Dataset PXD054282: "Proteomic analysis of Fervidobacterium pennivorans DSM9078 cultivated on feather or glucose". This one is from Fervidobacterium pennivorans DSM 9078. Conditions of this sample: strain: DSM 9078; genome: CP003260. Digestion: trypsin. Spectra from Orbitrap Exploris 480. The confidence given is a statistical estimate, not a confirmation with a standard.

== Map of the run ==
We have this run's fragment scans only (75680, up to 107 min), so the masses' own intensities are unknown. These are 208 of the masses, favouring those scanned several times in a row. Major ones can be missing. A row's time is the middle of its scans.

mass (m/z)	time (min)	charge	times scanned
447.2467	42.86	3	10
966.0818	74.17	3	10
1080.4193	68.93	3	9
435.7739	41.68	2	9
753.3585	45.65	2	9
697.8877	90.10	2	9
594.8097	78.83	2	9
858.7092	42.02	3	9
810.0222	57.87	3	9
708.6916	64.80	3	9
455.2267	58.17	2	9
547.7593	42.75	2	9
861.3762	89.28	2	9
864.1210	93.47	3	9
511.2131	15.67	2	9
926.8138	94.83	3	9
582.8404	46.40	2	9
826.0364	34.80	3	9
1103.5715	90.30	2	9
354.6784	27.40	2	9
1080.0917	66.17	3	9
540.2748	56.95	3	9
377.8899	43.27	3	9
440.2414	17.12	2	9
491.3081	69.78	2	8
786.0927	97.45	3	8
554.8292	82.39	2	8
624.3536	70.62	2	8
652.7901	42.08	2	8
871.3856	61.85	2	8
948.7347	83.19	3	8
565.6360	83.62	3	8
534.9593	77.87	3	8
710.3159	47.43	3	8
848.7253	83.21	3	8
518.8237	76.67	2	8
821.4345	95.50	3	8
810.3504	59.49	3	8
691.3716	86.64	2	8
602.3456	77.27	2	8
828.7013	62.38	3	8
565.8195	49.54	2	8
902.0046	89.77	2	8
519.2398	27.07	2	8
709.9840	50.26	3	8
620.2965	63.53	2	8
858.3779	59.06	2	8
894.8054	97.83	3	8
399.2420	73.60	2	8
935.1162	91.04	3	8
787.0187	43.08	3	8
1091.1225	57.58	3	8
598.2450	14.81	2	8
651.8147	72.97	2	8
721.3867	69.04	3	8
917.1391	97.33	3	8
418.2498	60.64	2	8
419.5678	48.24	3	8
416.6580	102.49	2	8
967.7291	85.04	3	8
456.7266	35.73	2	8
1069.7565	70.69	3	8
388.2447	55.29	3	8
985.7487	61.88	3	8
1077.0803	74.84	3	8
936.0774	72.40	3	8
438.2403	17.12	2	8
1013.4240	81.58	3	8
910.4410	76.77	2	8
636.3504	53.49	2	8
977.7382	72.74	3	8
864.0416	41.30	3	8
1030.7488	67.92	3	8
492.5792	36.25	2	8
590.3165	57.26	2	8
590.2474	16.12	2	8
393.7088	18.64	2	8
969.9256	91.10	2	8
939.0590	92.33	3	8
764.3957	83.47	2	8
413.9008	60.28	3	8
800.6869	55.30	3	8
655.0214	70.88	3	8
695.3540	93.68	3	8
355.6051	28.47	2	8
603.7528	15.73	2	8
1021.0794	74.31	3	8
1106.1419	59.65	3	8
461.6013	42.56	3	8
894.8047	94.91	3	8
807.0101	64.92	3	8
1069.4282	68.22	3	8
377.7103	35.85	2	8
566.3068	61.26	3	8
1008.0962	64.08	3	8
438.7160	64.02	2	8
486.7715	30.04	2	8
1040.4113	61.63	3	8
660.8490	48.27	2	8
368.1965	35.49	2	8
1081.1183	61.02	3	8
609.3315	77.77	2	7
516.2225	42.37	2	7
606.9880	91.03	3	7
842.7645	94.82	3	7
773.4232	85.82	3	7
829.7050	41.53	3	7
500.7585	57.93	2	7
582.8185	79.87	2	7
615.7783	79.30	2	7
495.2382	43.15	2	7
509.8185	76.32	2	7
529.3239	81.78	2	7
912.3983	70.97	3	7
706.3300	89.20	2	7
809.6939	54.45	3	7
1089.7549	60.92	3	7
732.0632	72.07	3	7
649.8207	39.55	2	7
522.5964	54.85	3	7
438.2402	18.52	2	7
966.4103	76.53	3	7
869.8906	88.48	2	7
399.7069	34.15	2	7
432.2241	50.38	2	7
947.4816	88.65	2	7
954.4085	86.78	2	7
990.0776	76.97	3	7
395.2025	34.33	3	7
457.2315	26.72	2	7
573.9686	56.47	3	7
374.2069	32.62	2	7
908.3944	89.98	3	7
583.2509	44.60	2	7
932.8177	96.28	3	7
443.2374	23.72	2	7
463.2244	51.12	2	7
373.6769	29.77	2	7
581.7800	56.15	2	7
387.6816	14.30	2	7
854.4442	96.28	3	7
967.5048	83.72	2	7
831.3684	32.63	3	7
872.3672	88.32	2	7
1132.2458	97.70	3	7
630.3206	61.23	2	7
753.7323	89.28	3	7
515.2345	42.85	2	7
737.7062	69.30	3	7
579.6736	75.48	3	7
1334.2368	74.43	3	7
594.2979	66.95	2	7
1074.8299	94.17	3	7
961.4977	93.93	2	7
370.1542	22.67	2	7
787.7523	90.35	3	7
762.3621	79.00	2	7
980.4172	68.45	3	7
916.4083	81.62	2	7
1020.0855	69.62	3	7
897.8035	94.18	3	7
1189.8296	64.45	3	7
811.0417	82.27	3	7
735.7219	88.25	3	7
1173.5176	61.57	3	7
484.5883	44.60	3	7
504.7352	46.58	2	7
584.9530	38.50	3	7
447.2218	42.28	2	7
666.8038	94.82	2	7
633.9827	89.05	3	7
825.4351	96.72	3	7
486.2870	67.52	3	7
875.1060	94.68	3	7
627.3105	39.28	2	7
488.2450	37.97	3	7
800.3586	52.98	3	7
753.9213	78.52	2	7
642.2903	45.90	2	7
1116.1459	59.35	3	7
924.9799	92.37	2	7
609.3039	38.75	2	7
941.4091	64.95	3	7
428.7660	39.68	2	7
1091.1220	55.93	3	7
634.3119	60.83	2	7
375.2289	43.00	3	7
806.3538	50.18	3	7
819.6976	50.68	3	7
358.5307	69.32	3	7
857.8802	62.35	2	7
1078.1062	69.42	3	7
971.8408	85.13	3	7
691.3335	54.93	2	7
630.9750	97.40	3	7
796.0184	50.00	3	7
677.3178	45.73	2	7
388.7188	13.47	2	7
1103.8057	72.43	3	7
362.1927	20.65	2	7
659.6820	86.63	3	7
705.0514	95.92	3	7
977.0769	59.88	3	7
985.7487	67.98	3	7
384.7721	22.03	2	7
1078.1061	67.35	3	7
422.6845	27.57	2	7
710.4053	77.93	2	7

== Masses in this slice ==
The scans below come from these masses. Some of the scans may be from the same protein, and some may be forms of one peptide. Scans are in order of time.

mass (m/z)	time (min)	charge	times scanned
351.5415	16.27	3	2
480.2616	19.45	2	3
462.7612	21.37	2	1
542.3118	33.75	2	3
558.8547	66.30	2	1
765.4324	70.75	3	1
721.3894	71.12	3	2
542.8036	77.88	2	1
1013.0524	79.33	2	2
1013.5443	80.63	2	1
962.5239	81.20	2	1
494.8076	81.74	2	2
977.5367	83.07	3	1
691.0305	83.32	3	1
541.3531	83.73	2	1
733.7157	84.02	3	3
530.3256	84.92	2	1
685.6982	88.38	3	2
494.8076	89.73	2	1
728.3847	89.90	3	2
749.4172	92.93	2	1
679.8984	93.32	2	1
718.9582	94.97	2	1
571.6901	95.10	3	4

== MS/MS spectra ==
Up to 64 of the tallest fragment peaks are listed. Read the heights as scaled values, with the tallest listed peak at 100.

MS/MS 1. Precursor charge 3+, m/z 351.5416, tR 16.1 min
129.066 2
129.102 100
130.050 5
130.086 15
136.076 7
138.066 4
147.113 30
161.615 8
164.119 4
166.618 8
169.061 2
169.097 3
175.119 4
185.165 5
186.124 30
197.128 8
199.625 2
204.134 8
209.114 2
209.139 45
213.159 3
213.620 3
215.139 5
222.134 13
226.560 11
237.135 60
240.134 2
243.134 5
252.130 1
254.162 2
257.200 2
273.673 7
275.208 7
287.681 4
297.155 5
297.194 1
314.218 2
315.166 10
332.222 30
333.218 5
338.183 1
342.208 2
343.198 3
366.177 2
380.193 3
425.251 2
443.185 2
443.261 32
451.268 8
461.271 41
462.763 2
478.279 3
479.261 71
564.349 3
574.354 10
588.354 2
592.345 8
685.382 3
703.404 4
Annotated peaks: 147.113 = y1, 275.208 = y2, 166.618 = y3^2, 461.271 = y4, 574.354 = y5, 287.681 = y5^2, 703.404 = y6, 237.135 = b2, 479.261 = b4, 240.134 = b4^2, 592.345 = b5, 129.102 = y1-H2O, 130.086 = y1-NH3, 314.218 = y3-H2O, 443.261 = y4-H2O, 222.134 = y4-H2O^2, 685.382 = y6-H2O, 343.198 = y6-H2O^2, 209.139 = a2, 451.268 = a4, 564.349 = a5, 185.165 = int VI-CO, 186.124 = int GK, 213.159 = int VI, 215.139 = int IE-CO, 243.134 = int IE, 297.155 = int EGK-H2O, 315.166 = int EGK
Sequence: HVIEIEGKK
Estimated confidence: near certain, 99%

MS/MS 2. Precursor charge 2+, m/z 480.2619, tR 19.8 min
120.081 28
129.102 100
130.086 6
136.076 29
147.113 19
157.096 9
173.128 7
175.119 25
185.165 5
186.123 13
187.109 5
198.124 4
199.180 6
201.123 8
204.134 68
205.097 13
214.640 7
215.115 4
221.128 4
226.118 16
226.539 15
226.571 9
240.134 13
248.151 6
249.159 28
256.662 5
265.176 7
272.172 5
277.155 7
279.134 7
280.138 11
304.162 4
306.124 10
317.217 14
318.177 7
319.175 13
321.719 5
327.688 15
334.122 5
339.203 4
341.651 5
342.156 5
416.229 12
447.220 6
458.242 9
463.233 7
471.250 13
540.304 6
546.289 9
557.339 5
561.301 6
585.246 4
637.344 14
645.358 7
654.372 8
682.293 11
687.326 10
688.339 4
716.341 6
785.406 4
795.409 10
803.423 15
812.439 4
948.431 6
Annotated peaks: 147.113 = y1, 204.134 = y2, 318.177 = y3, 447.220 = y4, 546.289 = y5, 645.358 = y6, 803.423 = y8, 157.096 = b2, 130.086 = y1-NH3, 187.109 = y2-NH3, 129.102 = a2, 186.123 = a3
Sequence: GVGTVVENGK
Estimated confidence: near certain, 99%

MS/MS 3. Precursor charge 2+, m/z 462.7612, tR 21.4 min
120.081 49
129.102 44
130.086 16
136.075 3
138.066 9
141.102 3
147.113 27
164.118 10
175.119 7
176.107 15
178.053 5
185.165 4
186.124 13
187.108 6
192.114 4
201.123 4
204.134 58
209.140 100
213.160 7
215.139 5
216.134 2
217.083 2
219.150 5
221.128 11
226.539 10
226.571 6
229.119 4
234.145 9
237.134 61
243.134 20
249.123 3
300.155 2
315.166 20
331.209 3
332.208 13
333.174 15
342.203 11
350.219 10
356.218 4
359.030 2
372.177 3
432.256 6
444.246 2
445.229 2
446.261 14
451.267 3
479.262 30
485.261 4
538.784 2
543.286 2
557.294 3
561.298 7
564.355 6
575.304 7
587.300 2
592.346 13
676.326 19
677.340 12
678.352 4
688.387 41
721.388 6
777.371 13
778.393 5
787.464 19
Relative to scan 1, this peptide measures about 128.10 Da lighter. Recurring here: scan 1's b2, b4, b5 and y1. Moved by the same mass: scan 1's y4 to 333.174 (y3 here), y5 to 446.261 (y4 here), y6 to 575.304 (y5 here).
Annotated peaks: 147.113 = y1, 204.134 = y2, 333.174 = y3, 446.261 = y4, 575.304 = y5, 688.387 = y6, 787.464 = y7, 237.134 = b2, 350.219 = b3, 479.262 = b4, 592.346 = b5, 721.388 = b6, 129.102 = y1-H2O, 130.086 = y1-NH3, 186.124 = y2-H2O, 187.108 = y2-NH3, 315.166 = y3-H2O, 557.294 = y5-H2O, 332.208 = b3-H2O, 209.140 = a2, 451.267 = a4, 564.355 = a5, 185.165 = int VI-CO, 213.160 = int VI, 215.139 = int IE-CO, 243.134 = int IE, 300.155 = int IEG, 342.203 = int VIE, 356.218 = int IEI, 372.177 = int EIE, 485.261 = int IEIE
Sequence: HVIEIEGK
Estimated confidence: near certain, 99%

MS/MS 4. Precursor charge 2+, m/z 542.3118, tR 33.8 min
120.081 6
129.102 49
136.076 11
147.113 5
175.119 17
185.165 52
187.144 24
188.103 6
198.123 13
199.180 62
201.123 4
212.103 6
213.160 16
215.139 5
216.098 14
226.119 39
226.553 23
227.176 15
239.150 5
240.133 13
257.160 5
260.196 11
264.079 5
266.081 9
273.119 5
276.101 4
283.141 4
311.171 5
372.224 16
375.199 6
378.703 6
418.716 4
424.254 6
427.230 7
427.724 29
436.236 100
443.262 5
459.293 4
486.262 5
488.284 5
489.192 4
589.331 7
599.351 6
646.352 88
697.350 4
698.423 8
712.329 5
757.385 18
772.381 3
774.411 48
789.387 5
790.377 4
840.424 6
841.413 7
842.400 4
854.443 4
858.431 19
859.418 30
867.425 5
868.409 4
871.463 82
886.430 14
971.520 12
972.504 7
Annotated peaks: 175.119 = y1, 375.199 = y3, 488.284 = y4, 589.331 = y5, 646.352 = y6, 774.411 = y7, 871.463 = y8, 436.236 = y8^2, 213.160 = b2, 757.385 = y7-NH3, 378.703 = y7-H2O^2, 854.443 = y8-NH3, 427.230 = y8-H2O^2, 427.724 = y8-NH3^2, 185.165 = a2, 187.144 = int TL-CO, 198.123 = int PQ-CO, 215.139 = int TL, 226.119 = int PQ, 283.141 = int PQG
Sequence: LVPQGTLAER
Estimated confidence: near certain, 99%

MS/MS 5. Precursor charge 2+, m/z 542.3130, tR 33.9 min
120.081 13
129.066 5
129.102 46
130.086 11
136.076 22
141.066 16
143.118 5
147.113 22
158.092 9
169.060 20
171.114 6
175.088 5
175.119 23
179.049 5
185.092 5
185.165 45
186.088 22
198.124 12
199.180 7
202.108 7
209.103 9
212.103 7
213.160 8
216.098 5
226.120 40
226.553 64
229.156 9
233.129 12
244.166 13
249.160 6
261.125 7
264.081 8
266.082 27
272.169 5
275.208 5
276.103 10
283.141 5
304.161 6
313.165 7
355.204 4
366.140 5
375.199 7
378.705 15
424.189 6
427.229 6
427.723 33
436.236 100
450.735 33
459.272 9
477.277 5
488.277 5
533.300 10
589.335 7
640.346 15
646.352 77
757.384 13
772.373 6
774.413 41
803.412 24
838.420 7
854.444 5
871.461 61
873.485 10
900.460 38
Same precursor as scan 4 and at about the same time. Recurring here: that scan's y1, y3, y4, y5, y6, y7, y8 and y8^2.
Annotated peaks: 175.119 = y1, 304.161 = y2, 375.199 = y3, 488.277 = y4, 589.335 = y5, 646.352 = y6, 774.413 = y7, 871.461 = y8, 436.236 = y8^2, 213.160 = b2, 158.092 = y1-NH3, 757.384 = y7-NH3, 378.705 = y7-H2O^2, 854.444 = y8-NH3, 427.229 = y8-H2O^2, 427.723 = y8-NH3^2, 477.277 = b5-H2O, 185.165 = a2, 533.300 = parent-H2O^2, 186.088 = int QG, 198.124 = int PQ-CO, 226.120 = int PQ, 283.141 = int PQG
Sequence: LVPQGTLAER
Estimated confidence: near certain, 99%

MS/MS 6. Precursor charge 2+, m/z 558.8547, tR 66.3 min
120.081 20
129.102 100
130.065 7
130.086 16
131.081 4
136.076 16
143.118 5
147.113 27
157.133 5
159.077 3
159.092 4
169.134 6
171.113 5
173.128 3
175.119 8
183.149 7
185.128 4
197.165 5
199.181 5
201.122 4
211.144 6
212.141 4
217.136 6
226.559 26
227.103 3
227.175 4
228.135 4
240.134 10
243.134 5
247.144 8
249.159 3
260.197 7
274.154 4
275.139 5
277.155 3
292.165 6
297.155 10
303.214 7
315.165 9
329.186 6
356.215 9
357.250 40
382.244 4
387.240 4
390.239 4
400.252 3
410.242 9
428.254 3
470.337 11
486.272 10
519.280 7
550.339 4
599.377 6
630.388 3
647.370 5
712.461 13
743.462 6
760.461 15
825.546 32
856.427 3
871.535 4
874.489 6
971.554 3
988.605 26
Annotated peaks: 147.113 = y1, 260.197 = y2, 357.250 = y3, 470.337 = y4, 599.377 = y5, 712.461 = y6, 825.546 = y7, 988.605 = y8, 292.165 = b2, 647.370 = b5, 760.461 = b6, 129.102 = y1-H2O, 130.086 = y1-NH3, 274.154 = b2-H2O, 275.139 = b2-NH3, 387.240 = b3-H2O, 550.339 = parent-NH3^2, 356.215 = int LLE, 390.239 = int YLL, 519.280 = int YLLE, 136.076 = imm(Y)
Sequence: KYLLELPLK
Estimated confidence: near certain, 99%

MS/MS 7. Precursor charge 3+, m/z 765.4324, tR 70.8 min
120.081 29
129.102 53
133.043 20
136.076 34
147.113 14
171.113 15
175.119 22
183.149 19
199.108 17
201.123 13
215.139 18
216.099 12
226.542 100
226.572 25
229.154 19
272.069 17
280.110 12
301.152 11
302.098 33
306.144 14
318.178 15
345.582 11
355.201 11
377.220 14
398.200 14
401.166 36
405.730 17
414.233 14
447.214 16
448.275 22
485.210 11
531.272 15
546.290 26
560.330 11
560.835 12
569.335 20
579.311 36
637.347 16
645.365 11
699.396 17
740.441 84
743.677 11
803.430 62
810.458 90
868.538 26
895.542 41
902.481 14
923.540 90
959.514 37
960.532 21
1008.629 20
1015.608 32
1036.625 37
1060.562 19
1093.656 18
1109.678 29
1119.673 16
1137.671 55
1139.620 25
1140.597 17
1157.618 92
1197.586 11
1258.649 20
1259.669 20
Compared with scan 2, this peptide measures about 1334.77 Da heavier. Shared peaks include that scan's y1, y3, y4, y5, y6 and y8.
Annotated peaks: 147.113 = y1, 318.178 = y3, 447.214 = y4, 546.290 = y5, 645.365 = y6, 803.430 = y8, 902.481 = y9, 959.514 = y10, 1060.562 = y11, 1157.618 = y12, 579.311 = y12^2, 1258.649 = y13, 377.220 = b9^2, 810.458 = b10, 405.730 = b10^2, 923.540 = b11, 1036.625 = b12, 1137.671 = b13, 569.335 = b13^2, 129.102 = y1-H2O, 301.152 = y3-NH3, 1139.620 = y12-H2O, 1140.597 = y12-NH3, 1119.673 = b13-H2O, 560.330 = b13-H2O^2, 560.835 = b13-NH3^2, 895.542 = a11, 1008.629 = a12, 1109.678 = a13, 171.113 = int GL, 199.108 = int TP, 201.123 = int TV, 215.139 = int LT
Sequence: IRAGGAGLGGILTPTGVGTVVENGK
Estimated confidence: near certain, 99%

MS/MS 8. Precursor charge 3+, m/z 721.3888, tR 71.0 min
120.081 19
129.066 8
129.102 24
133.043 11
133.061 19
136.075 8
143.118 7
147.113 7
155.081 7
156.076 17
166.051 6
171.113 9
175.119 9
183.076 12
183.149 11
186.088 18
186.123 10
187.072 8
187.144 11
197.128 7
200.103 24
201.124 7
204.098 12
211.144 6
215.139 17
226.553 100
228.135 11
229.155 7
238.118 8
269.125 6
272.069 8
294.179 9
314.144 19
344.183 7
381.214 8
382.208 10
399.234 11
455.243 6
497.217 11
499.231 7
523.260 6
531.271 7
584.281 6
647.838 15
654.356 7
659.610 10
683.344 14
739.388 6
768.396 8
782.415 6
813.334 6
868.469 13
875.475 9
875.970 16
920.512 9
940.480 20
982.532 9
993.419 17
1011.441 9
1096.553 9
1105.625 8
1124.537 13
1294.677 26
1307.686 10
Annotated peaks: 156.076 = y1, 455.243 = y4, 584.281 = y5, 683.344 = y6, 782.415 = y7, 940.480 = y9, 1096.553 = y11, 1294.677 = y13, 647.838 = y13^2, 868.469 = y18^2, 129.066 = b2, 186.088 = b3, 314.144 = b5, 654.356 = b9, 523.260 = b8-H2O, 228.135 = int GLG
Sequence: AGGAGLGGILTPTGVGTVVENGKH
Estimated confidence: near certain, 99%

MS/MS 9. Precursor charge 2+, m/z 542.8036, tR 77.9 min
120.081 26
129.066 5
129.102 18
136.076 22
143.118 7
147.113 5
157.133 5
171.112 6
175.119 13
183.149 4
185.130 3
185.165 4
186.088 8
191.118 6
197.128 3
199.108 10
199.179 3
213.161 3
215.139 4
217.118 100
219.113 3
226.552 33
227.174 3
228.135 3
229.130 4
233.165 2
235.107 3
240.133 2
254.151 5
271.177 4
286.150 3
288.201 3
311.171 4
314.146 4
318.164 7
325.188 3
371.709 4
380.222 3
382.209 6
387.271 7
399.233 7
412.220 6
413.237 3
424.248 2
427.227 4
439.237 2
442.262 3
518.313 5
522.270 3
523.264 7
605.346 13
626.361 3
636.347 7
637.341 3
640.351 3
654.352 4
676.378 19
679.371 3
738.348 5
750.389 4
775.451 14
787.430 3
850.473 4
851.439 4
Against scan 8, the neutral mass is about 1077.55 Da lighter. Shared peaks include scan 8's b2, b3, b5 and b9. Shifted by that mass: scan 8's y13 to 217.118 (y2 here).
Annotated peaks: 217.118 = y2, 318.164 = y3, 129.066 = b2, 186.088 = b3, 314.146 = b5, 427.227 = b6, 654.352 = b9, 199.108 = y2-H2O, 413.237 = y4-H2O, 523.264 = b8-H2O, 636.347 = b9-H2O, 850.473 = b11-H2O, 286.150 = a5, 399.233 = a6, 626.361 = a9, 228.135 = int GLG
Sequence: AGGAGLGGILTPT
Estimated confidence: near certain, 99%

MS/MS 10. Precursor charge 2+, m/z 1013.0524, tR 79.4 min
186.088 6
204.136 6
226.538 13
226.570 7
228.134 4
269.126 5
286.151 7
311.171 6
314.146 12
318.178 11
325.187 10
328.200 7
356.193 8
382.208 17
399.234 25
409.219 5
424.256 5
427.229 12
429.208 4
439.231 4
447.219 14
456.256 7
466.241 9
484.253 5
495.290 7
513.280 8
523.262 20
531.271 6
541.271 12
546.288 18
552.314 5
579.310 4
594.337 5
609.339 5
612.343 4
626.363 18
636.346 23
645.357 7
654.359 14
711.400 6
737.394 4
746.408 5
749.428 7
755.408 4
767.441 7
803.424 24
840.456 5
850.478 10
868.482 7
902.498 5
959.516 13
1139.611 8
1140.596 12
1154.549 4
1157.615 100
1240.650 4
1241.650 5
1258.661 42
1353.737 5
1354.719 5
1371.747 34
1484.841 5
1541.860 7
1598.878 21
Compared with scan 8, the neutral mass is about 137.05 Da lighter. Shared peaks include that scan's b3, b5 and b9. Moved by the same mass: scan 8's y5 to 447.219 (y4 here), y6 to 546.288 (y5 here), y7 to 645.357 (y6 here), y9 to 803.424 (y8 here), y11 to 959.516 (y10 here).
Annotated peaks: 204.136 = y2, 318.178 = y3, 447.219 = y4, 546.288 = y5, 645.357 = y6, 746.408 = y7, 803.424 = y8, 902.498 = y9, 959.516 = y10, 1157.615 = y12, 579.310 = y12^2, 1258.661 = y13, 1371.747 = y14, 1484.841 = y15, 1541.860 = y16, 1598.878 = y17, 186.088 = b3, 314.146 = b5, 427.229 = b6, 484.253 = b7, 541.271 = b8, 654.359 = b9, 767.441 = b10, 868.482 = b11, 429.208 = y4-H2O, 1139.611 = y12-H2O, 1140.596 = y12-NH3, 1240.650 = y13-H2O, 1241.650 = y13-NH3, 1353.737 = y14-H2O, 1354.719 = y14-NH3, 409.219 = b6-H2O, 466.241 = b7-H2O, 523.262 = b8-H2O, 636.346 = b9-H2O, 749.428 = b10-H2O, 850.478 = b11-H2O, 286.151 = a5, 399.234 = a6, 456.256 = a7, 513.280 = a8, 626.363 = a9, 228.134 = int GLG
Sequence: AGGAGLGGILTPTGVGTVVENGK
Estimated confidence: near certain, 99%

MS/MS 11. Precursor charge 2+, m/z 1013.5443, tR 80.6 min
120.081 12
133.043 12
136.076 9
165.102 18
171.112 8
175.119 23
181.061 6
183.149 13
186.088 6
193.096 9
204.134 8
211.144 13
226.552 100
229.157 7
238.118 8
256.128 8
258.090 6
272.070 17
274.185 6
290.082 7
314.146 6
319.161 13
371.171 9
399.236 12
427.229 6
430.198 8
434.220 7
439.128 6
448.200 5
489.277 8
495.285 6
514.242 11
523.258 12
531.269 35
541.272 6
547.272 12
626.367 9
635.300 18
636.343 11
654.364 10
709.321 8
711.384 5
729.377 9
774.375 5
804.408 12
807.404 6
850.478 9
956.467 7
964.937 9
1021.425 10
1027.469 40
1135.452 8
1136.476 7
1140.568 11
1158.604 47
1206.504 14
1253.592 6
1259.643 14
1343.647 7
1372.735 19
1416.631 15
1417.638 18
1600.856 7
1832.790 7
Relative to scan 10, this peptide measures about 0.98 Da heavier. The peaks in common include that scan's b3, b5, b6, b8, b9 and y2. Shifted by that mass: scan 10's y3 to 319.161, y4 to 448.200, y5 to 547.272, y8 to 804.408, y12 to 1158.604.
Annotated peaks: 204.134 = y2, 319.161 = y3, 448.200 = y4, 547.272 = y5, 804.408 = y8, 531.269 = y11^2, 1158.604 = y12, 1259.643 = y13, 1372.735 = y14, 186.088 = b3, 314.146 = b5, 427.229 = b6, 541.272 = b8, 654.364 = b9, 430.198 = y4-H2O, 729.377 = y7-H2O, 523.258 = b8-H2O, 636.343 = b9-H2O, 850.478 = b11-H2O, 399.236 = a6, 238.118 = int PTG-H2O, 256.128 = int PTG
Sequence: AGGAGLGGILTPTGVGTVVEN[Deamidated]GK
Estimated confidence: near certain, 99%

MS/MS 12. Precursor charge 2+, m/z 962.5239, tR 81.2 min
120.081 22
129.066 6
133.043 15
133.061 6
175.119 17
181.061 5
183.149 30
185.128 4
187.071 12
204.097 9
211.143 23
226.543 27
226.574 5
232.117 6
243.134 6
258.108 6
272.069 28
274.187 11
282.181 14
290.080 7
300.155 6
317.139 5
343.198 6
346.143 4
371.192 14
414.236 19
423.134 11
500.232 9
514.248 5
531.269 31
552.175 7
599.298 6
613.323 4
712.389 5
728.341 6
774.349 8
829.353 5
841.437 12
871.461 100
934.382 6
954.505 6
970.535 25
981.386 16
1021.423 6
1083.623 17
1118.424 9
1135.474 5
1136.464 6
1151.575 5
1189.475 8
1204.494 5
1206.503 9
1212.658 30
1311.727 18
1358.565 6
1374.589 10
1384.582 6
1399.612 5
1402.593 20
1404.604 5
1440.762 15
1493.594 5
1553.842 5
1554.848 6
Annotated peaks: 175.119 = y1, 871.461 = y8, 970.535 = y9, 1083.623 = y10, 1212.658 = y11, 1311.727 = y12, 1440.762 = y13, 1553.842 = y14, 185.128 = b2, 371.192 = b4, 613.323 = b6, 712.389 = b7, 841.437 = b8, 954.505 = b9, 343.198 = a4, 258.108 = int AGE, 300.155 = int GEL, 1554.848 = y14 iso1
Sequence: IAGELEVELVPQGTLAER
Estimated confidence: near certain, 99%

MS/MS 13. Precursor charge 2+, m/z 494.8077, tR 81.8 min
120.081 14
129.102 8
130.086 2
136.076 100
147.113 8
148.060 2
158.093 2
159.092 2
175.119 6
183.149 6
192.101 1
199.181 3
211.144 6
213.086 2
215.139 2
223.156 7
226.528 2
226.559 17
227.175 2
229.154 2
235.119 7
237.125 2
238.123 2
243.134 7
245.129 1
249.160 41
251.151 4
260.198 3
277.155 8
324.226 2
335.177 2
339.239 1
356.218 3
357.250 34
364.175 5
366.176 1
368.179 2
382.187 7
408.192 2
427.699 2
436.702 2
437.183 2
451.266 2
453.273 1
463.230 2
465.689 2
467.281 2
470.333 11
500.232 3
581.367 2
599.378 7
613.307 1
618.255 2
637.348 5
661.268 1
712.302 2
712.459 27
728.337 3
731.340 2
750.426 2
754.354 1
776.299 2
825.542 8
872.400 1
Relative to scan 6, the neutral mass is about 128.09 Da lighter. Shared peaks include that scan's y1, y2, y3, y4, y5, y6 and y7.
Annotated peaks: 147.113 = y1, 260.198 = y2, 357.250 = y3, 470.333 = y4, 599.378 = y5, 712.459 = y6, 825.542 = y7, 277.155 = b2, 129.102 = y1-H2O, 130.086 = y1-NH3, 339.239 = y3-H2O, 581.367 = y5-H2O, 249.160 = a2, 183.149 = int LP-CO, 199.181 = int LL-CO, 211.144 = int LP, 215.139 = int LE-CO, 227.175 = int LL, 243.134 = int LE, 324.226 = int LPL, 356.218 = int LLE, 453.273 = int LELP, 136.076 = imm(Y)
Sequence: YLLELPLK
Estimated confidence: near certain, 99%

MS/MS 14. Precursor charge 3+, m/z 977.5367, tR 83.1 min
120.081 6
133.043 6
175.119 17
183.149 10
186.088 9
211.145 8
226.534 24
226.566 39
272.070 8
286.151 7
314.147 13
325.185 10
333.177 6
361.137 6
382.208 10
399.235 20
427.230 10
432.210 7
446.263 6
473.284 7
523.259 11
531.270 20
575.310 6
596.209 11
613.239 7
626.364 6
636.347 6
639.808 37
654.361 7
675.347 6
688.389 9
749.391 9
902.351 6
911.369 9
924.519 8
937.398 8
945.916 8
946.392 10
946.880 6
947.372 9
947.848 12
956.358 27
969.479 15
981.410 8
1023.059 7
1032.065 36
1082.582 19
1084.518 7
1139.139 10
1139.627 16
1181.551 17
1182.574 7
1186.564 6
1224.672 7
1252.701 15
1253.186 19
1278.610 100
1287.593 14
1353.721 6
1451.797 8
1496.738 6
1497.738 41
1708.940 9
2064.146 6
Relative to scan 8, the neutral mass is about 768.44 Da heavier. The peaks in common include scan 8's b3, b5 and b9. Shifted by that mass, divided by the ion's charge: that scan's y1 to 924.519 (y8 here), y6 to 1451.797 (y13 here), y9 to 1708.940 (y16 here), y13^2 to 1032.065 (y20^2 here), y18^2 to 1252.701 (y25^2 here).
Annotated peaks: 333.177 = y3, 446.263 = y4, 575.310 = y5, 688.389 = y6, 924.519 = y8, 1451.797 = y13, 1708.940 = y16, 1032.065 = y20^2, 1082.582 = y21^2, 1139.139 = y22^2, 1252.701 = y25^2, 186.088 = b3, 314.147 = b5, 427.230 = b6, 654.361 = b9, 1023.059 = y20-H2O^2, 523.259 = b8-H2O, 636.347 = b9-H2O, 286.151 = a5, 399.235 = a6, 626.364 = a9
Sequence: AGGAGLGGILTPTGVGTVVENGKHVIEIEGK
Estimated confidence: very likely, 90%
Probably mixed in: WDGNGM[Oxidation]PPDFFSDINAR (2+), giving 175.119 = y1, 473.284 = y4, 675.347 = y6, 969.479 = y8, 1278.610 = y11

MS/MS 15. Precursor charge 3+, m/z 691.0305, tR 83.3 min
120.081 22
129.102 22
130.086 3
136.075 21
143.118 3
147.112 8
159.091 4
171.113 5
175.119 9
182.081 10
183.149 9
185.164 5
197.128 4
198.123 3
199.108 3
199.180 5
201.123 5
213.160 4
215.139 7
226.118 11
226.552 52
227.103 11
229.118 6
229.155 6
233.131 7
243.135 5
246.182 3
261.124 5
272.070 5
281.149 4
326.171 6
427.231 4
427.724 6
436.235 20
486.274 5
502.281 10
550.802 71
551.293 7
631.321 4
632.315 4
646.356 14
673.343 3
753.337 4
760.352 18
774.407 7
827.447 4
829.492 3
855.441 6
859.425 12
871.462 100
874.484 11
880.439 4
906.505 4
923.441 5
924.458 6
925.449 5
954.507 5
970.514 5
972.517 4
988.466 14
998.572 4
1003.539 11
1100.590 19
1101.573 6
Compared with scan 12, this peptide measures about 147.04 Da heavier. The peaks in common include that scan's y1, y8 and y9. Shifted by that mass: that scan's b6 to 760.352 (b7 here), b7 to 859.425 (b8 here), b8 to 988.466 (b9 here).
Annotated peaks: 175.119 = y1, 646.356 = y6, 774.407 = y7, 871.462 = y8, 436.235 = y8^2, 970.514 = y9, 261.124 = b2, 631.321 = b6, 760.352 = b7, 859.425 = b8, 988.466 = b9, 427.231 = y8-H2O^2, 427.724 = y8-NH3^2, 197.128 = b2-CH4SO, 233.131 = a2
Sequence: M[Oxidation]IAGELEVELVPQGTLAER
Estimated confidence: near certain, 99%

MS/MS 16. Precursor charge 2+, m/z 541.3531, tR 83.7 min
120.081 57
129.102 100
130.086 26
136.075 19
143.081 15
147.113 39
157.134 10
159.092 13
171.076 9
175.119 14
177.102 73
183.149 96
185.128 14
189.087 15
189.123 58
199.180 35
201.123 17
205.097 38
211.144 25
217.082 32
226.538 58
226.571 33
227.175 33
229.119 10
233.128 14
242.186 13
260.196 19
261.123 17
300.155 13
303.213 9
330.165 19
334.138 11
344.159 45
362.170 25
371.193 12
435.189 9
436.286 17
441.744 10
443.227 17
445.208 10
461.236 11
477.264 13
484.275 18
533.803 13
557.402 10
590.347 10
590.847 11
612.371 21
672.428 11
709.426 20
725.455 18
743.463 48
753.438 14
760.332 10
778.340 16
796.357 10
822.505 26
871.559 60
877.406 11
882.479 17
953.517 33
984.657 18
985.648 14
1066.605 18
Annotated peaks: 147.113 = y1, 260.196 = y2, 557.402 = y5, 672.428 = y6, 743.463 = y7, 871.559 = y8, 436.286 = y8^2, 211.144 = b2, 709.426 = b7, 822.505 = b8, 129.102 = y1-H2O, 130.086 = y1-NH3, 242.186 = y2-H2O, 725.455 = y7-H2O, 183.149 = a2, 300.155 = int ADI, 371.193 = int ADIA
Sequence: PLKADIALIK
Estimated confidence: near certain, 99%

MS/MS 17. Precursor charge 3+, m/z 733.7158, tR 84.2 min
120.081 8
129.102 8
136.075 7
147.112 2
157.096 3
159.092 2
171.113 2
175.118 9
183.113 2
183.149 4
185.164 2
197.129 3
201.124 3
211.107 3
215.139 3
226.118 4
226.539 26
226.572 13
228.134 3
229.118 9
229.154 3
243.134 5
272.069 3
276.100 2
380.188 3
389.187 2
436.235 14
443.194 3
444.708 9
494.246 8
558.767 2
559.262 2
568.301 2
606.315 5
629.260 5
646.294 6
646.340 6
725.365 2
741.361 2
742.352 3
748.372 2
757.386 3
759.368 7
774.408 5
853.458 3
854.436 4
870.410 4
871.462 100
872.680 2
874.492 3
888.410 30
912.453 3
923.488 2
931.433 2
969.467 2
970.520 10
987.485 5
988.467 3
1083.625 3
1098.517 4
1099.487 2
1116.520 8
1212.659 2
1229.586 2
Against scan 15, the neutral mass is about 128.06 Da heavier. Recurring here: that scan's y1, y6, y7, y8, y8^2 and y9. Moved by the same mass: scan 15's b2 to 389.187 (b3 here), b6 to 759.368 (b7 here), b7 to 888.410 (b8 here), b8 to 987.485 (b9 here), b9 to 1116.520 (b10 here).
Annotated peaks: 175.118 = y1, 646.340 = y6, 774.408 = y7, 871.462 = y8, 436.235 = y8^2, 970.520 = y9, 1083.625 = y10, 1212.659 = y11, 276.100 = b2, 389.187 = b3, 646.294 = b6, 759.368 = b7, 888.410 = b8, 987.485 = b9, 1116.520 = b10, 1229.586 = b11, 757.386 = y7-NH3, 853.458 = y8-H2O, 854.436 = y8-NH3, 443.194 = b4-NH3, 629.260 = b6-NH3, 741.361 = b7-H2O, 742.352 = b7-NH3, 870.410 = b8-H2O, 969.467 = b9-H2O, 1098.517 = b10-H2O, 1099.487 = b10-NH3, 197.129 = int VP, 201.124 = int EV-CO, 211.107 = int EV-H2O, 215.139 = int TL, 226.118 = int PQ, 229.118 = int EV, 243.134 = int EL
Sequence: QM[Oxidation]IAGELEVELVPQGTLAER
Estimated confidence: near certain, 99%

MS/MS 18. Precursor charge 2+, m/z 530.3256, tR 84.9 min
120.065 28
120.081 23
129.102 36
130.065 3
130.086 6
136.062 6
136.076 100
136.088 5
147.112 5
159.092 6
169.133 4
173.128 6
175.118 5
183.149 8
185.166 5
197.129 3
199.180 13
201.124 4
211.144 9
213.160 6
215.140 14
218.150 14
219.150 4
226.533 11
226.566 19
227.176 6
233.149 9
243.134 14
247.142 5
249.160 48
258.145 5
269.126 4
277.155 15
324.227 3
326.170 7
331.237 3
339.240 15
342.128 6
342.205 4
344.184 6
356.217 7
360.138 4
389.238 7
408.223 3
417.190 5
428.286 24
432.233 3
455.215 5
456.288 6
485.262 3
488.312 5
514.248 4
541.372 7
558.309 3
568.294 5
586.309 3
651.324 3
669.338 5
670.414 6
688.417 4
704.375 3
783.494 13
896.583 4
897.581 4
Compared with scan 13, the neutral mass is about 71.04 Da heavier. Recurring here: that scan's b2. Moved by the same mass: scan 13's y1 to 218.150 (y2 here), y2 to 331.237 (y3 here), y3 to 428.286 (y4 here), y4 to 541.372 (y5 here), y5 to 670.414 (y6 here).
Annotated peaks: 218.150 = y2, 331.237 = y3, 428.286 = y4, 541.372 = y5, 670.414 = y6, 783.494 = y7, 896.583 = y8, 277.155 = b2, 201.124 = y2-NH3, 249.160 = a2, 324.227 = int LPL, 339.240 = int PLK, 356.217 = int LLE, 136.076 = imm(Y), 897.581 = y8 iso1
Sequence: YLLELPLKA
Estimated confidence: near certain, 99%

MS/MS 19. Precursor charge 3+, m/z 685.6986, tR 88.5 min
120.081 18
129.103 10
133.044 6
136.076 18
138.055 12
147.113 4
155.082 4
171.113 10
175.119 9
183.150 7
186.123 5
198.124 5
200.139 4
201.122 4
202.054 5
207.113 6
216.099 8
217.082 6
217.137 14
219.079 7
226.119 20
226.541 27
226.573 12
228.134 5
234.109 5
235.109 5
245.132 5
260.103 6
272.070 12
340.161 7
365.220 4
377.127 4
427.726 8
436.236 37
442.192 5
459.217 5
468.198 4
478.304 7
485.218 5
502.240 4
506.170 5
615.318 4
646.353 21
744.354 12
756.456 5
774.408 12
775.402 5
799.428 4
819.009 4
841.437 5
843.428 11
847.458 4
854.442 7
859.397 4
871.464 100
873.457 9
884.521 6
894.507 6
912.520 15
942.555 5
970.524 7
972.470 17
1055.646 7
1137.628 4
Compared with scan 15, this peptide measures about 16.00 Da lighter. Shared peaks include that scan's y1, y6, y7, y8, y8^2 and y9. Moved by the same mass: scan 15's b2 to 245.132, b6 to 615.318, b7 to 744.354, b8 to 843.428, b9 to 972.470.
Annotated peaks: 175.119 = y1, 646.353 = y6, 774.408 = y7, 871.464 = y8, 436.236 = y8^2, 970.524 = y9, 245.132 = b2, 502.240 = b5, 615.318 = b6, 744.354 = b7, 843.428 = b8, 972.470 = b9, 854.442 = y8-NH3, 427.726 = y8-NH3^2, 217.137 = a2, 198.124 = int PQ-CO, 226.119 = int PQ
Sequence: MIAGELEVELVPQGTLAER
Estimated confidence: near certain, 99%

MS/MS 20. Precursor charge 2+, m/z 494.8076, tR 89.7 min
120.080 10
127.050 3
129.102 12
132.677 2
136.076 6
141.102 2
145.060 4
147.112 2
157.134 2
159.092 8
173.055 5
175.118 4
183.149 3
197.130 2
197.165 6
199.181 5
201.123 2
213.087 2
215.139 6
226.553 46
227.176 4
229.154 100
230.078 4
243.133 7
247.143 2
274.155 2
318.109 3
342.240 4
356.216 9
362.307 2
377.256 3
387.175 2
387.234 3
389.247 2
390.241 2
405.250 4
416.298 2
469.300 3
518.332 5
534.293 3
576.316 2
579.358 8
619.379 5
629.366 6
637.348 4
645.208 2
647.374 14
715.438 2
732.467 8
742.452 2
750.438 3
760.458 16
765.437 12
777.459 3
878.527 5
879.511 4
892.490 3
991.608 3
Relative to scan 6, the neutral mass is about 128.09 Da lighter. Recurring here: that scan's b5 and b6. Shifted by that mass: scan 6's y3 to 229.154 (y2 here), y4 to 342.240 (y3 here).
Annotated peaks: 229.154 = y2, 342.240 = y3, 405.250 = b3, 518.332 = b4, 647.374 = b5, 760.458 = b6, 274.155 = b2-H2O, 387.234 = b3-H2O, 629.366 = b5-H2O, 742.452 = b6-H2O, 377.256 = a3, 619.379 = a5, 732.467 = a6, 199.181 = int LL-CO, 215.139 = int LE-CO, 227.176 = int LL, 243.133 = int LE, 356.216 = int LLE, 390.241 = int YLL, 469.300 = int LLEL, 136.076 = imm(Y)
Sequence: KYLLELPL
Estimated confidence: very likely, 95%

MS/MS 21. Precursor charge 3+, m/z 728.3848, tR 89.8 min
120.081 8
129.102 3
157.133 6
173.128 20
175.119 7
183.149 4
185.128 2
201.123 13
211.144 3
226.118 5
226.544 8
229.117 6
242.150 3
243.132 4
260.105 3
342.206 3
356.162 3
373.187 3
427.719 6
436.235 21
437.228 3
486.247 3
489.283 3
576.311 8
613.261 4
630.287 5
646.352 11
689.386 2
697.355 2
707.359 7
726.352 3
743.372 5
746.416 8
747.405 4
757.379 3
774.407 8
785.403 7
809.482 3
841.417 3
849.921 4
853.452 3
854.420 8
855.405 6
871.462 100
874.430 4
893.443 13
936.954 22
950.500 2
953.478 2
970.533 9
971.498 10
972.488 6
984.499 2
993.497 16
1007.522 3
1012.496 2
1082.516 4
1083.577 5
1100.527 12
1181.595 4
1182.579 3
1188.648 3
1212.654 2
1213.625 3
Against scan 17, this peptide measures about 15.99 Da lighter. The peaks in common include scan 17's y1, y6, y7, y8, y8^2, y9 and y11. Shifted by that mass: that scan's b2 to 260.105, b3 to 373.187, b6 to 630.287, b7 to 743.372, b9 to 971.498.
Annotated peaks: 175.119 = y1, 646.352 = y6, 774.407 = y7, 871.462 = y8, 436.235 = y8^2, 970.533 = y9, 1212.654 = y11, 260.105 = b2, 373.187 = b3, 630.287 = b6, 743.372 = b7, 971.498 = b9, 1100.527 = b10, 1213.625 = b11, 757.379 = y7-NH3, 853.452 = y8-H2O, 427.719 = y8-NH3^2, 356.162 = b3-NH3, 613.261 = b6-NH3, 726.352 = b7-NH3, 953.478 = b9-H2O, 1082.516 = b10-H2O, 157.133 = int IA-CO, 185.128 = int IA, 201.123 = int EV-CO, 226.118 = int PQ, 229.117 = int EV, 242.150 = int IAG, 243.132 = int EL
Sequence: QMIAGELEVELVPQGTLAER
Estimated confidence: near certain, 99%

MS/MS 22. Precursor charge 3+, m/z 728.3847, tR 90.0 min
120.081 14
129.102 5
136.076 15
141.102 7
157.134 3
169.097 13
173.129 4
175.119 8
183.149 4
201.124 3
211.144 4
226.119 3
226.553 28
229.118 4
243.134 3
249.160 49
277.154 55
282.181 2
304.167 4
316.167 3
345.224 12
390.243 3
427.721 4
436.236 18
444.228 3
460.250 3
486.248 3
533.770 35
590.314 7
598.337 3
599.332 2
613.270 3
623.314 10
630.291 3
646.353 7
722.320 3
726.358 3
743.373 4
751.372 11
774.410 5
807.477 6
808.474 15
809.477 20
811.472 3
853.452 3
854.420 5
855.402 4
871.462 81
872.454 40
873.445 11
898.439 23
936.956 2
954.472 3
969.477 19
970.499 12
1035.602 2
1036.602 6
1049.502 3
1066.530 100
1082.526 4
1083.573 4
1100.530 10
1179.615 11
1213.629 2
The same precursor as scan 21 and at about the same time. Recurring here: that scan's b6, b7, b10, y1, y6, y7, y8 and y8^2.
Annotated peaks: 175.119 = y1, 646.353 = y6, 774.410 = y7, 871.462 = y8, 436.236 = y8^2, 444.228 = b4, 630.291 = b6, 743.373 = b7, 1100.530 = b10, 853.452 = y8-H2O, 427.721 = y8-NH3^2, 613.270 = b6-NH3, 1082.526 = b10-H2O, 316.167 = int MIA
Sequence: QMIAGELEVELVPQGTLAER
Estimated confidence: near certain, 99%

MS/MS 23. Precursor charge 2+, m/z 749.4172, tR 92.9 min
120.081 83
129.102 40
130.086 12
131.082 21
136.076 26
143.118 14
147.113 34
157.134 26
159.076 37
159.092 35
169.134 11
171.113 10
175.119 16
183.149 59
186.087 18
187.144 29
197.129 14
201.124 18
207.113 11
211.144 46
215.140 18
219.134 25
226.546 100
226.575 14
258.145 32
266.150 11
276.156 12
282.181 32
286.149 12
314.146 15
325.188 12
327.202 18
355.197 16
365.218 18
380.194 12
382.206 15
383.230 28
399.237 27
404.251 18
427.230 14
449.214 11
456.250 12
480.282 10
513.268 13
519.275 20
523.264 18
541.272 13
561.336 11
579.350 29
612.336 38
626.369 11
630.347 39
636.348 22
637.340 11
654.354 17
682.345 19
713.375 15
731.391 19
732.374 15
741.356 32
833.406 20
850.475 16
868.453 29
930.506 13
Against scan 9, the neutral mass is about 413.23 Da heavier. The peaks in common include scan 9's b3, b5, b6 and b9. Moved by the same mass: scan 9's y2 to 630.347 (y7 here), y3 to 731.391 (y8 here).
Annotated peaks: 219.134 = y2, 276.156 = y3, 630.347 = y7, 731.391 = y8, 186.087 = b3, 314.146 = b5, 427.230 = b6, 541.272 = b8, 654.354 = b9, 201.124 = y2-H2O, 258.145 = y3-H2O, 612.336 = y7-H2O, 713.375 = y8-H2O, 523.264 = b8-H2O, 636.348 = b9-H2O, 850.475 = b11-H2O, 286.149 = a5, 399.237 = a6, 355.197 = int PTGV, 513.268 = int PTGVGT
Sequence: AGGAGLGGILTPTGVGTV
Estimated confidence: near certain, 99%

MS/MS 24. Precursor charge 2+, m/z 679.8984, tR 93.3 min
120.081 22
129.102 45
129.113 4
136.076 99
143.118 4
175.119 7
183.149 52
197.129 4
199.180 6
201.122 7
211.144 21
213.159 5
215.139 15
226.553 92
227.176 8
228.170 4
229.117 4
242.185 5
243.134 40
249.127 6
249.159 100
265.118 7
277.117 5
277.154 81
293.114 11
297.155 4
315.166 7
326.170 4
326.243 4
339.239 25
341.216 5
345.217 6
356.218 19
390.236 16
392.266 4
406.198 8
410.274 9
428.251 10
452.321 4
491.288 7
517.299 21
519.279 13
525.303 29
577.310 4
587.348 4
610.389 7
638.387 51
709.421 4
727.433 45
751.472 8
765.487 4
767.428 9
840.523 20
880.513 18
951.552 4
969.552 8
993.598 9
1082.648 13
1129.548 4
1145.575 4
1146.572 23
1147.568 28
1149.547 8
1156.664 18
Relative to scan 18, this peptide measures about 299.15 Da heavier. Recurring here: that scan's b2. Shifted by that mass: that scan's y2 to 517.299 (y5 here), y4 to 727.433 (y7 here), y5 to 840.523 (y8 here), y6 to 969.552 (y9 here), y7 to 1082.648 (y10 here).
Annotated peaks: 517.299 = y5, 727.433 = y7, 840.523 = y8, 969.552 = y9, 1082.648 = y10, 277.154 = b2, 390.236 = b3, 519.279 = b4, 1156.664 = b10, 709.421 = y7-H2O, 951.552 = y9-H2O, 249.159 = a2, 491.288 = a4, 315.166 = int KAD, 339.239 = int PLK, 356.218 = int LLE, 410.274 = int PLKA, 428.251 = int LKAD, 452.321 = int LPLK, 525.303 = int PLKAD, 638.387 = int PLKADI, 136.076 = imm(Y)
Sequence: YLLELPLKADIA
Estimated confidence: near certain, 99%

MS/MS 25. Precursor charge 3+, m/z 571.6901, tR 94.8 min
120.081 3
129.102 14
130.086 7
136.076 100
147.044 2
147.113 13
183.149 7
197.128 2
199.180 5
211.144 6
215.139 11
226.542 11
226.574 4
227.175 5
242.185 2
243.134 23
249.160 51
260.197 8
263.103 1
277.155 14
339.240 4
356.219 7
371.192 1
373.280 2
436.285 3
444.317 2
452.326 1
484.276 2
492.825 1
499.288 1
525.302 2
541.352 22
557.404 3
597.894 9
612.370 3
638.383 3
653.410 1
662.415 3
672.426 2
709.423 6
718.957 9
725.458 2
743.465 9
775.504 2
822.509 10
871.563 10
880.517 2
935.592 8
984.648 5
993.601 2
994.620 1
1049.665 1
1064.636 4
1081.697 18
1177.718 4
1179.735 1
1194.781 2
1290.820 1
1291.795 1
Relative to scan 24, the neutral mass is about 354.27 Da heavier. The peaks in common include scan 24's b2. Shifted by that mass: that scan's y5 to 871.563 (y8 here), y7 to 1081.697 (y10 here), y8 to 1194.781 (y11 here).
Annotated peaks: 147.113 = y1, 260.197 = y2, 373.280 = y3, 444.317 = y4, 557.404 = y5, 672.426 = y6, 743.465 = y7, 871.563 = y8, 436.285 = y8^2, 984.648 = y9, 492.825 = y9^2, 1081.697 = y10, 541.352 = y10^2, 1194.781 = y11, 597.894 = y11^2, 662.415 = y12^2, 718.957 = y13^2, 775.504 = y14^2, 277.155 = b2, 129.102 = y1-H2O, 130.086 = y1-NH3, 242.185 = y2-H2O, 725.458 = y7-H2O, 653.410 = y12-H2O^2, 249.160 = a2, 183.149 = int LP-CO, 199.180 = int LL-CO, 211.144 = int LP, 215.139 = int LE-CO, 227.175 = int LL, 243.134 = int LE, 339.240 = int PLK, 356.219 = int LLE, 371.192 = int ADIA, 452.326 = int LPLK, 525.302 = int PLKAD, 638.383 = int PLKADI, 136.076 = imm(Y)
Sequence: YLLELPLKADIALIK
Estimated confidence: near certain, 99%

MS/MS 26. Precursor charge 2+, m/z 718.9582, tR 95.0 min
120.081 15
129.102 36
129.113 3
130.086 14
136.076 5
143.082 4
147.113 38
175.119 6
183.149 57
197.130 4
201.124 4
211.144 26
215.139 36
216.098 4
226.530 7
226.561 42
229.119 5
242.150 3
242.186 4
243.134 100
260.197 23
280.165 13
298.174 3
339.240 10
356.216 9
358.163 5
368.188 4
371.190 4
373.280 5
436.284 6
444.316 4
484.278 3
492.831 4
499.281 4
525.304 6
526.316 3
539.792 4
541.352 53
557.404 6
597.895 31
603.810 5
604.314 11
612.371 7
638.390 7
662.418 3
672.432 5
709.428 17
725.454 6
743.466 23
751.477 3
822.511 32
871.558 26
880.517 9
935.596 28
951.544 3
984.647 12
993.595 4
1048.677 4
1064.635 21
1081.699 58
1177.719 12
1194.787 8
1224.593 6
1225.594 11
Relative to scan 25, this peptide measures about 276.15 Da lighter. The peaks in common include that scan's y8^2, y9, y9^2, y10, y10^2, y11, y11^2 and y12^2.
Annotated peaks: 147.113 = y1, 260.197 = y2, 373.280 = y3, 444.316 = y4, 557.404 = y5, 672.432 = y6, 743.466 = y7, 871.558 = y8, 436.284 = y8^2, 984.647 = y9, 492.831 = y9^2, 1081.699 = y10, 541.352 = y10^2, 1194.787 = y11, 597.895 = y11^2, 662.418 = y12^2, 243.134 = b2, 356.216 = b3, 880.517 = b8, 993.595 = b9, 1064.635 = b10, 1177.719 = b11, 129.102 = y1-H2O, 130.086 = y1-NH3, 242.186 = y2-H2O, 725.454 = y7-H2O, 215.139 = a2, 183.149 = int LP-CO, 201.124 = int DI-CO, 211.144 = int LP, 229.119 = int DI, 339.240 = int PLK, 371.190 = int ADIA, 525.304 = int PLKAD, 638.390 = int PLKADI
Sequence: LELPLKADIALIK
Estimated confidence: near certain, 99%

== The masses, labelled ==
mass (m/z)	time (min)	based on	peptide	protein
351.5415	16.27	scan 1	HVIEIEGKK	3-oxoacid CoA-transferase, A subunit (H9UAY1)
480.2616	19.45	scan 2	GVGTVVENGK	3-oxoacid CoA-transferase, A subunit (H9UAY1)
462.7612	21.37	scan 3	HVIEIEGK	3-oxoacid CoA-transferase, A subunit (H9UAY1)
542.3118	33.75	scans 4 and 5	LVPQGTLAER	3-oxoacid CoA-transferase, A subunit (H9UAY1)
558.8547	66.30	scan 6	KYLLELPLK	3-oxoacid CoA-transferase, A subunit (H9UAY1)
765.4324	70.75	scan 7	IRAGGAGLGGILTPTGVGTVVENGK	3-oxoacid CoA-transferase, A subunit (H9UAY1)
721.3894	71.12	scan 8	AGGAGLGGILTPTGVGTVVENGKH	3-oxoacid CoA-transferase, A subunit (H9UAY1)
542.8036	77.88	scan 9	AGGAGLGGILTPT	3-oxoacid CoA-transferase, A subunit (H9UAY1)
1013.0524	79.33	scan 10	AGGAGLGGILTPTGVGTVVENGK	3-oxoacid CoA-transferase, A subunit (H9UAY1)
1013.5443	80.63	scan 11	AGGAGLGGILTPTGVGTVVEN[Deamidated]GK	3-oxoacid CoA-transferase, A subunit (H9UAY1)
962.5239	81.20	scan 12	IAGELEVELVPQGTLAER	3-oxoacid CoA-transferase, A subunit (H9UAY1)
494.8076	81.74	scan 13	YLLELPLK	3-oxoacid CoA-transferase, A subunit (H9UAY1)
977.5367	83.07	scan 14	AGGAGLGGILTPTGVGTVVENGKHVIEIEGK	3-oxoacid CoA-transferase, A subunit (H9UAY1)
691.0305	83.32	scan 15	M[Oxidation]IAGELEVELVPQGTLAER	3-oxoacid CoA-transferase, A subunit (H9UAY1)
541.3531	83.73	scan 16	PLKADIALIK	3-oxoacid CoA-transferase, A subunit (H9UAY1)
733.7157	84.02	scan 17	QM[Oxidation]IAGELEVELVPQGTLAER	3-oxoacid CoA-transferase, A subunit (H9UAY1)
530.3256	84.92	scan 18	YLLELPLKA	3-oxoacid CoA-transferase, A subunit (H9UAY1)
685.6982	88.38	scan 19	MIAGELEVELVPQGTLAER	3-oxoacid CoA-transferase, A subunit (H9UAY1)
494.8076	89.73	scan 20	KYLLELPL	3-oxoacid CoA-transferase, A subunit (H9UAY1)
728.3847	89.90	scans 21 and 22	QMIAGELEVELVPQGTLAER	3-oxoacid CoA-transferase, A subunit (H9UAY1)
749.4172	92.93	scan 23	AGGAGLGGILTPTGVGTV	3-oxoacid CoA-transferase, A subunit (H9UAY1)
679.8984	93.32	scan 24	YLLELPLKADIA	3-oxoacid CoA-transferase, A subunit (H9UAY1)
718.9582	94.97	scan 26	LELPLKADIALIK	3-oxoacid CoA-transferase, A subunit (H9UAY1)
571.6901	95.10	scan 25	YLLELPLKADIALIK	3-oxoacid CoA-transferase, A subunit (H9UAY1)

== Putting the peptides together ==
- Scans 1, 2, 3, 4, 5, 6, 7, 8, 9, 10, 11, 12, 13, 14, 15, 16, 17, 18, 19, 20, 21, 22, 23, 24, 25 and 26: 21 peptides of 3-oxoacid CoA-transferase, A subunit (Ferpe_0536, H9UAY1). These scans cover residues 85-153 of its 218 residues.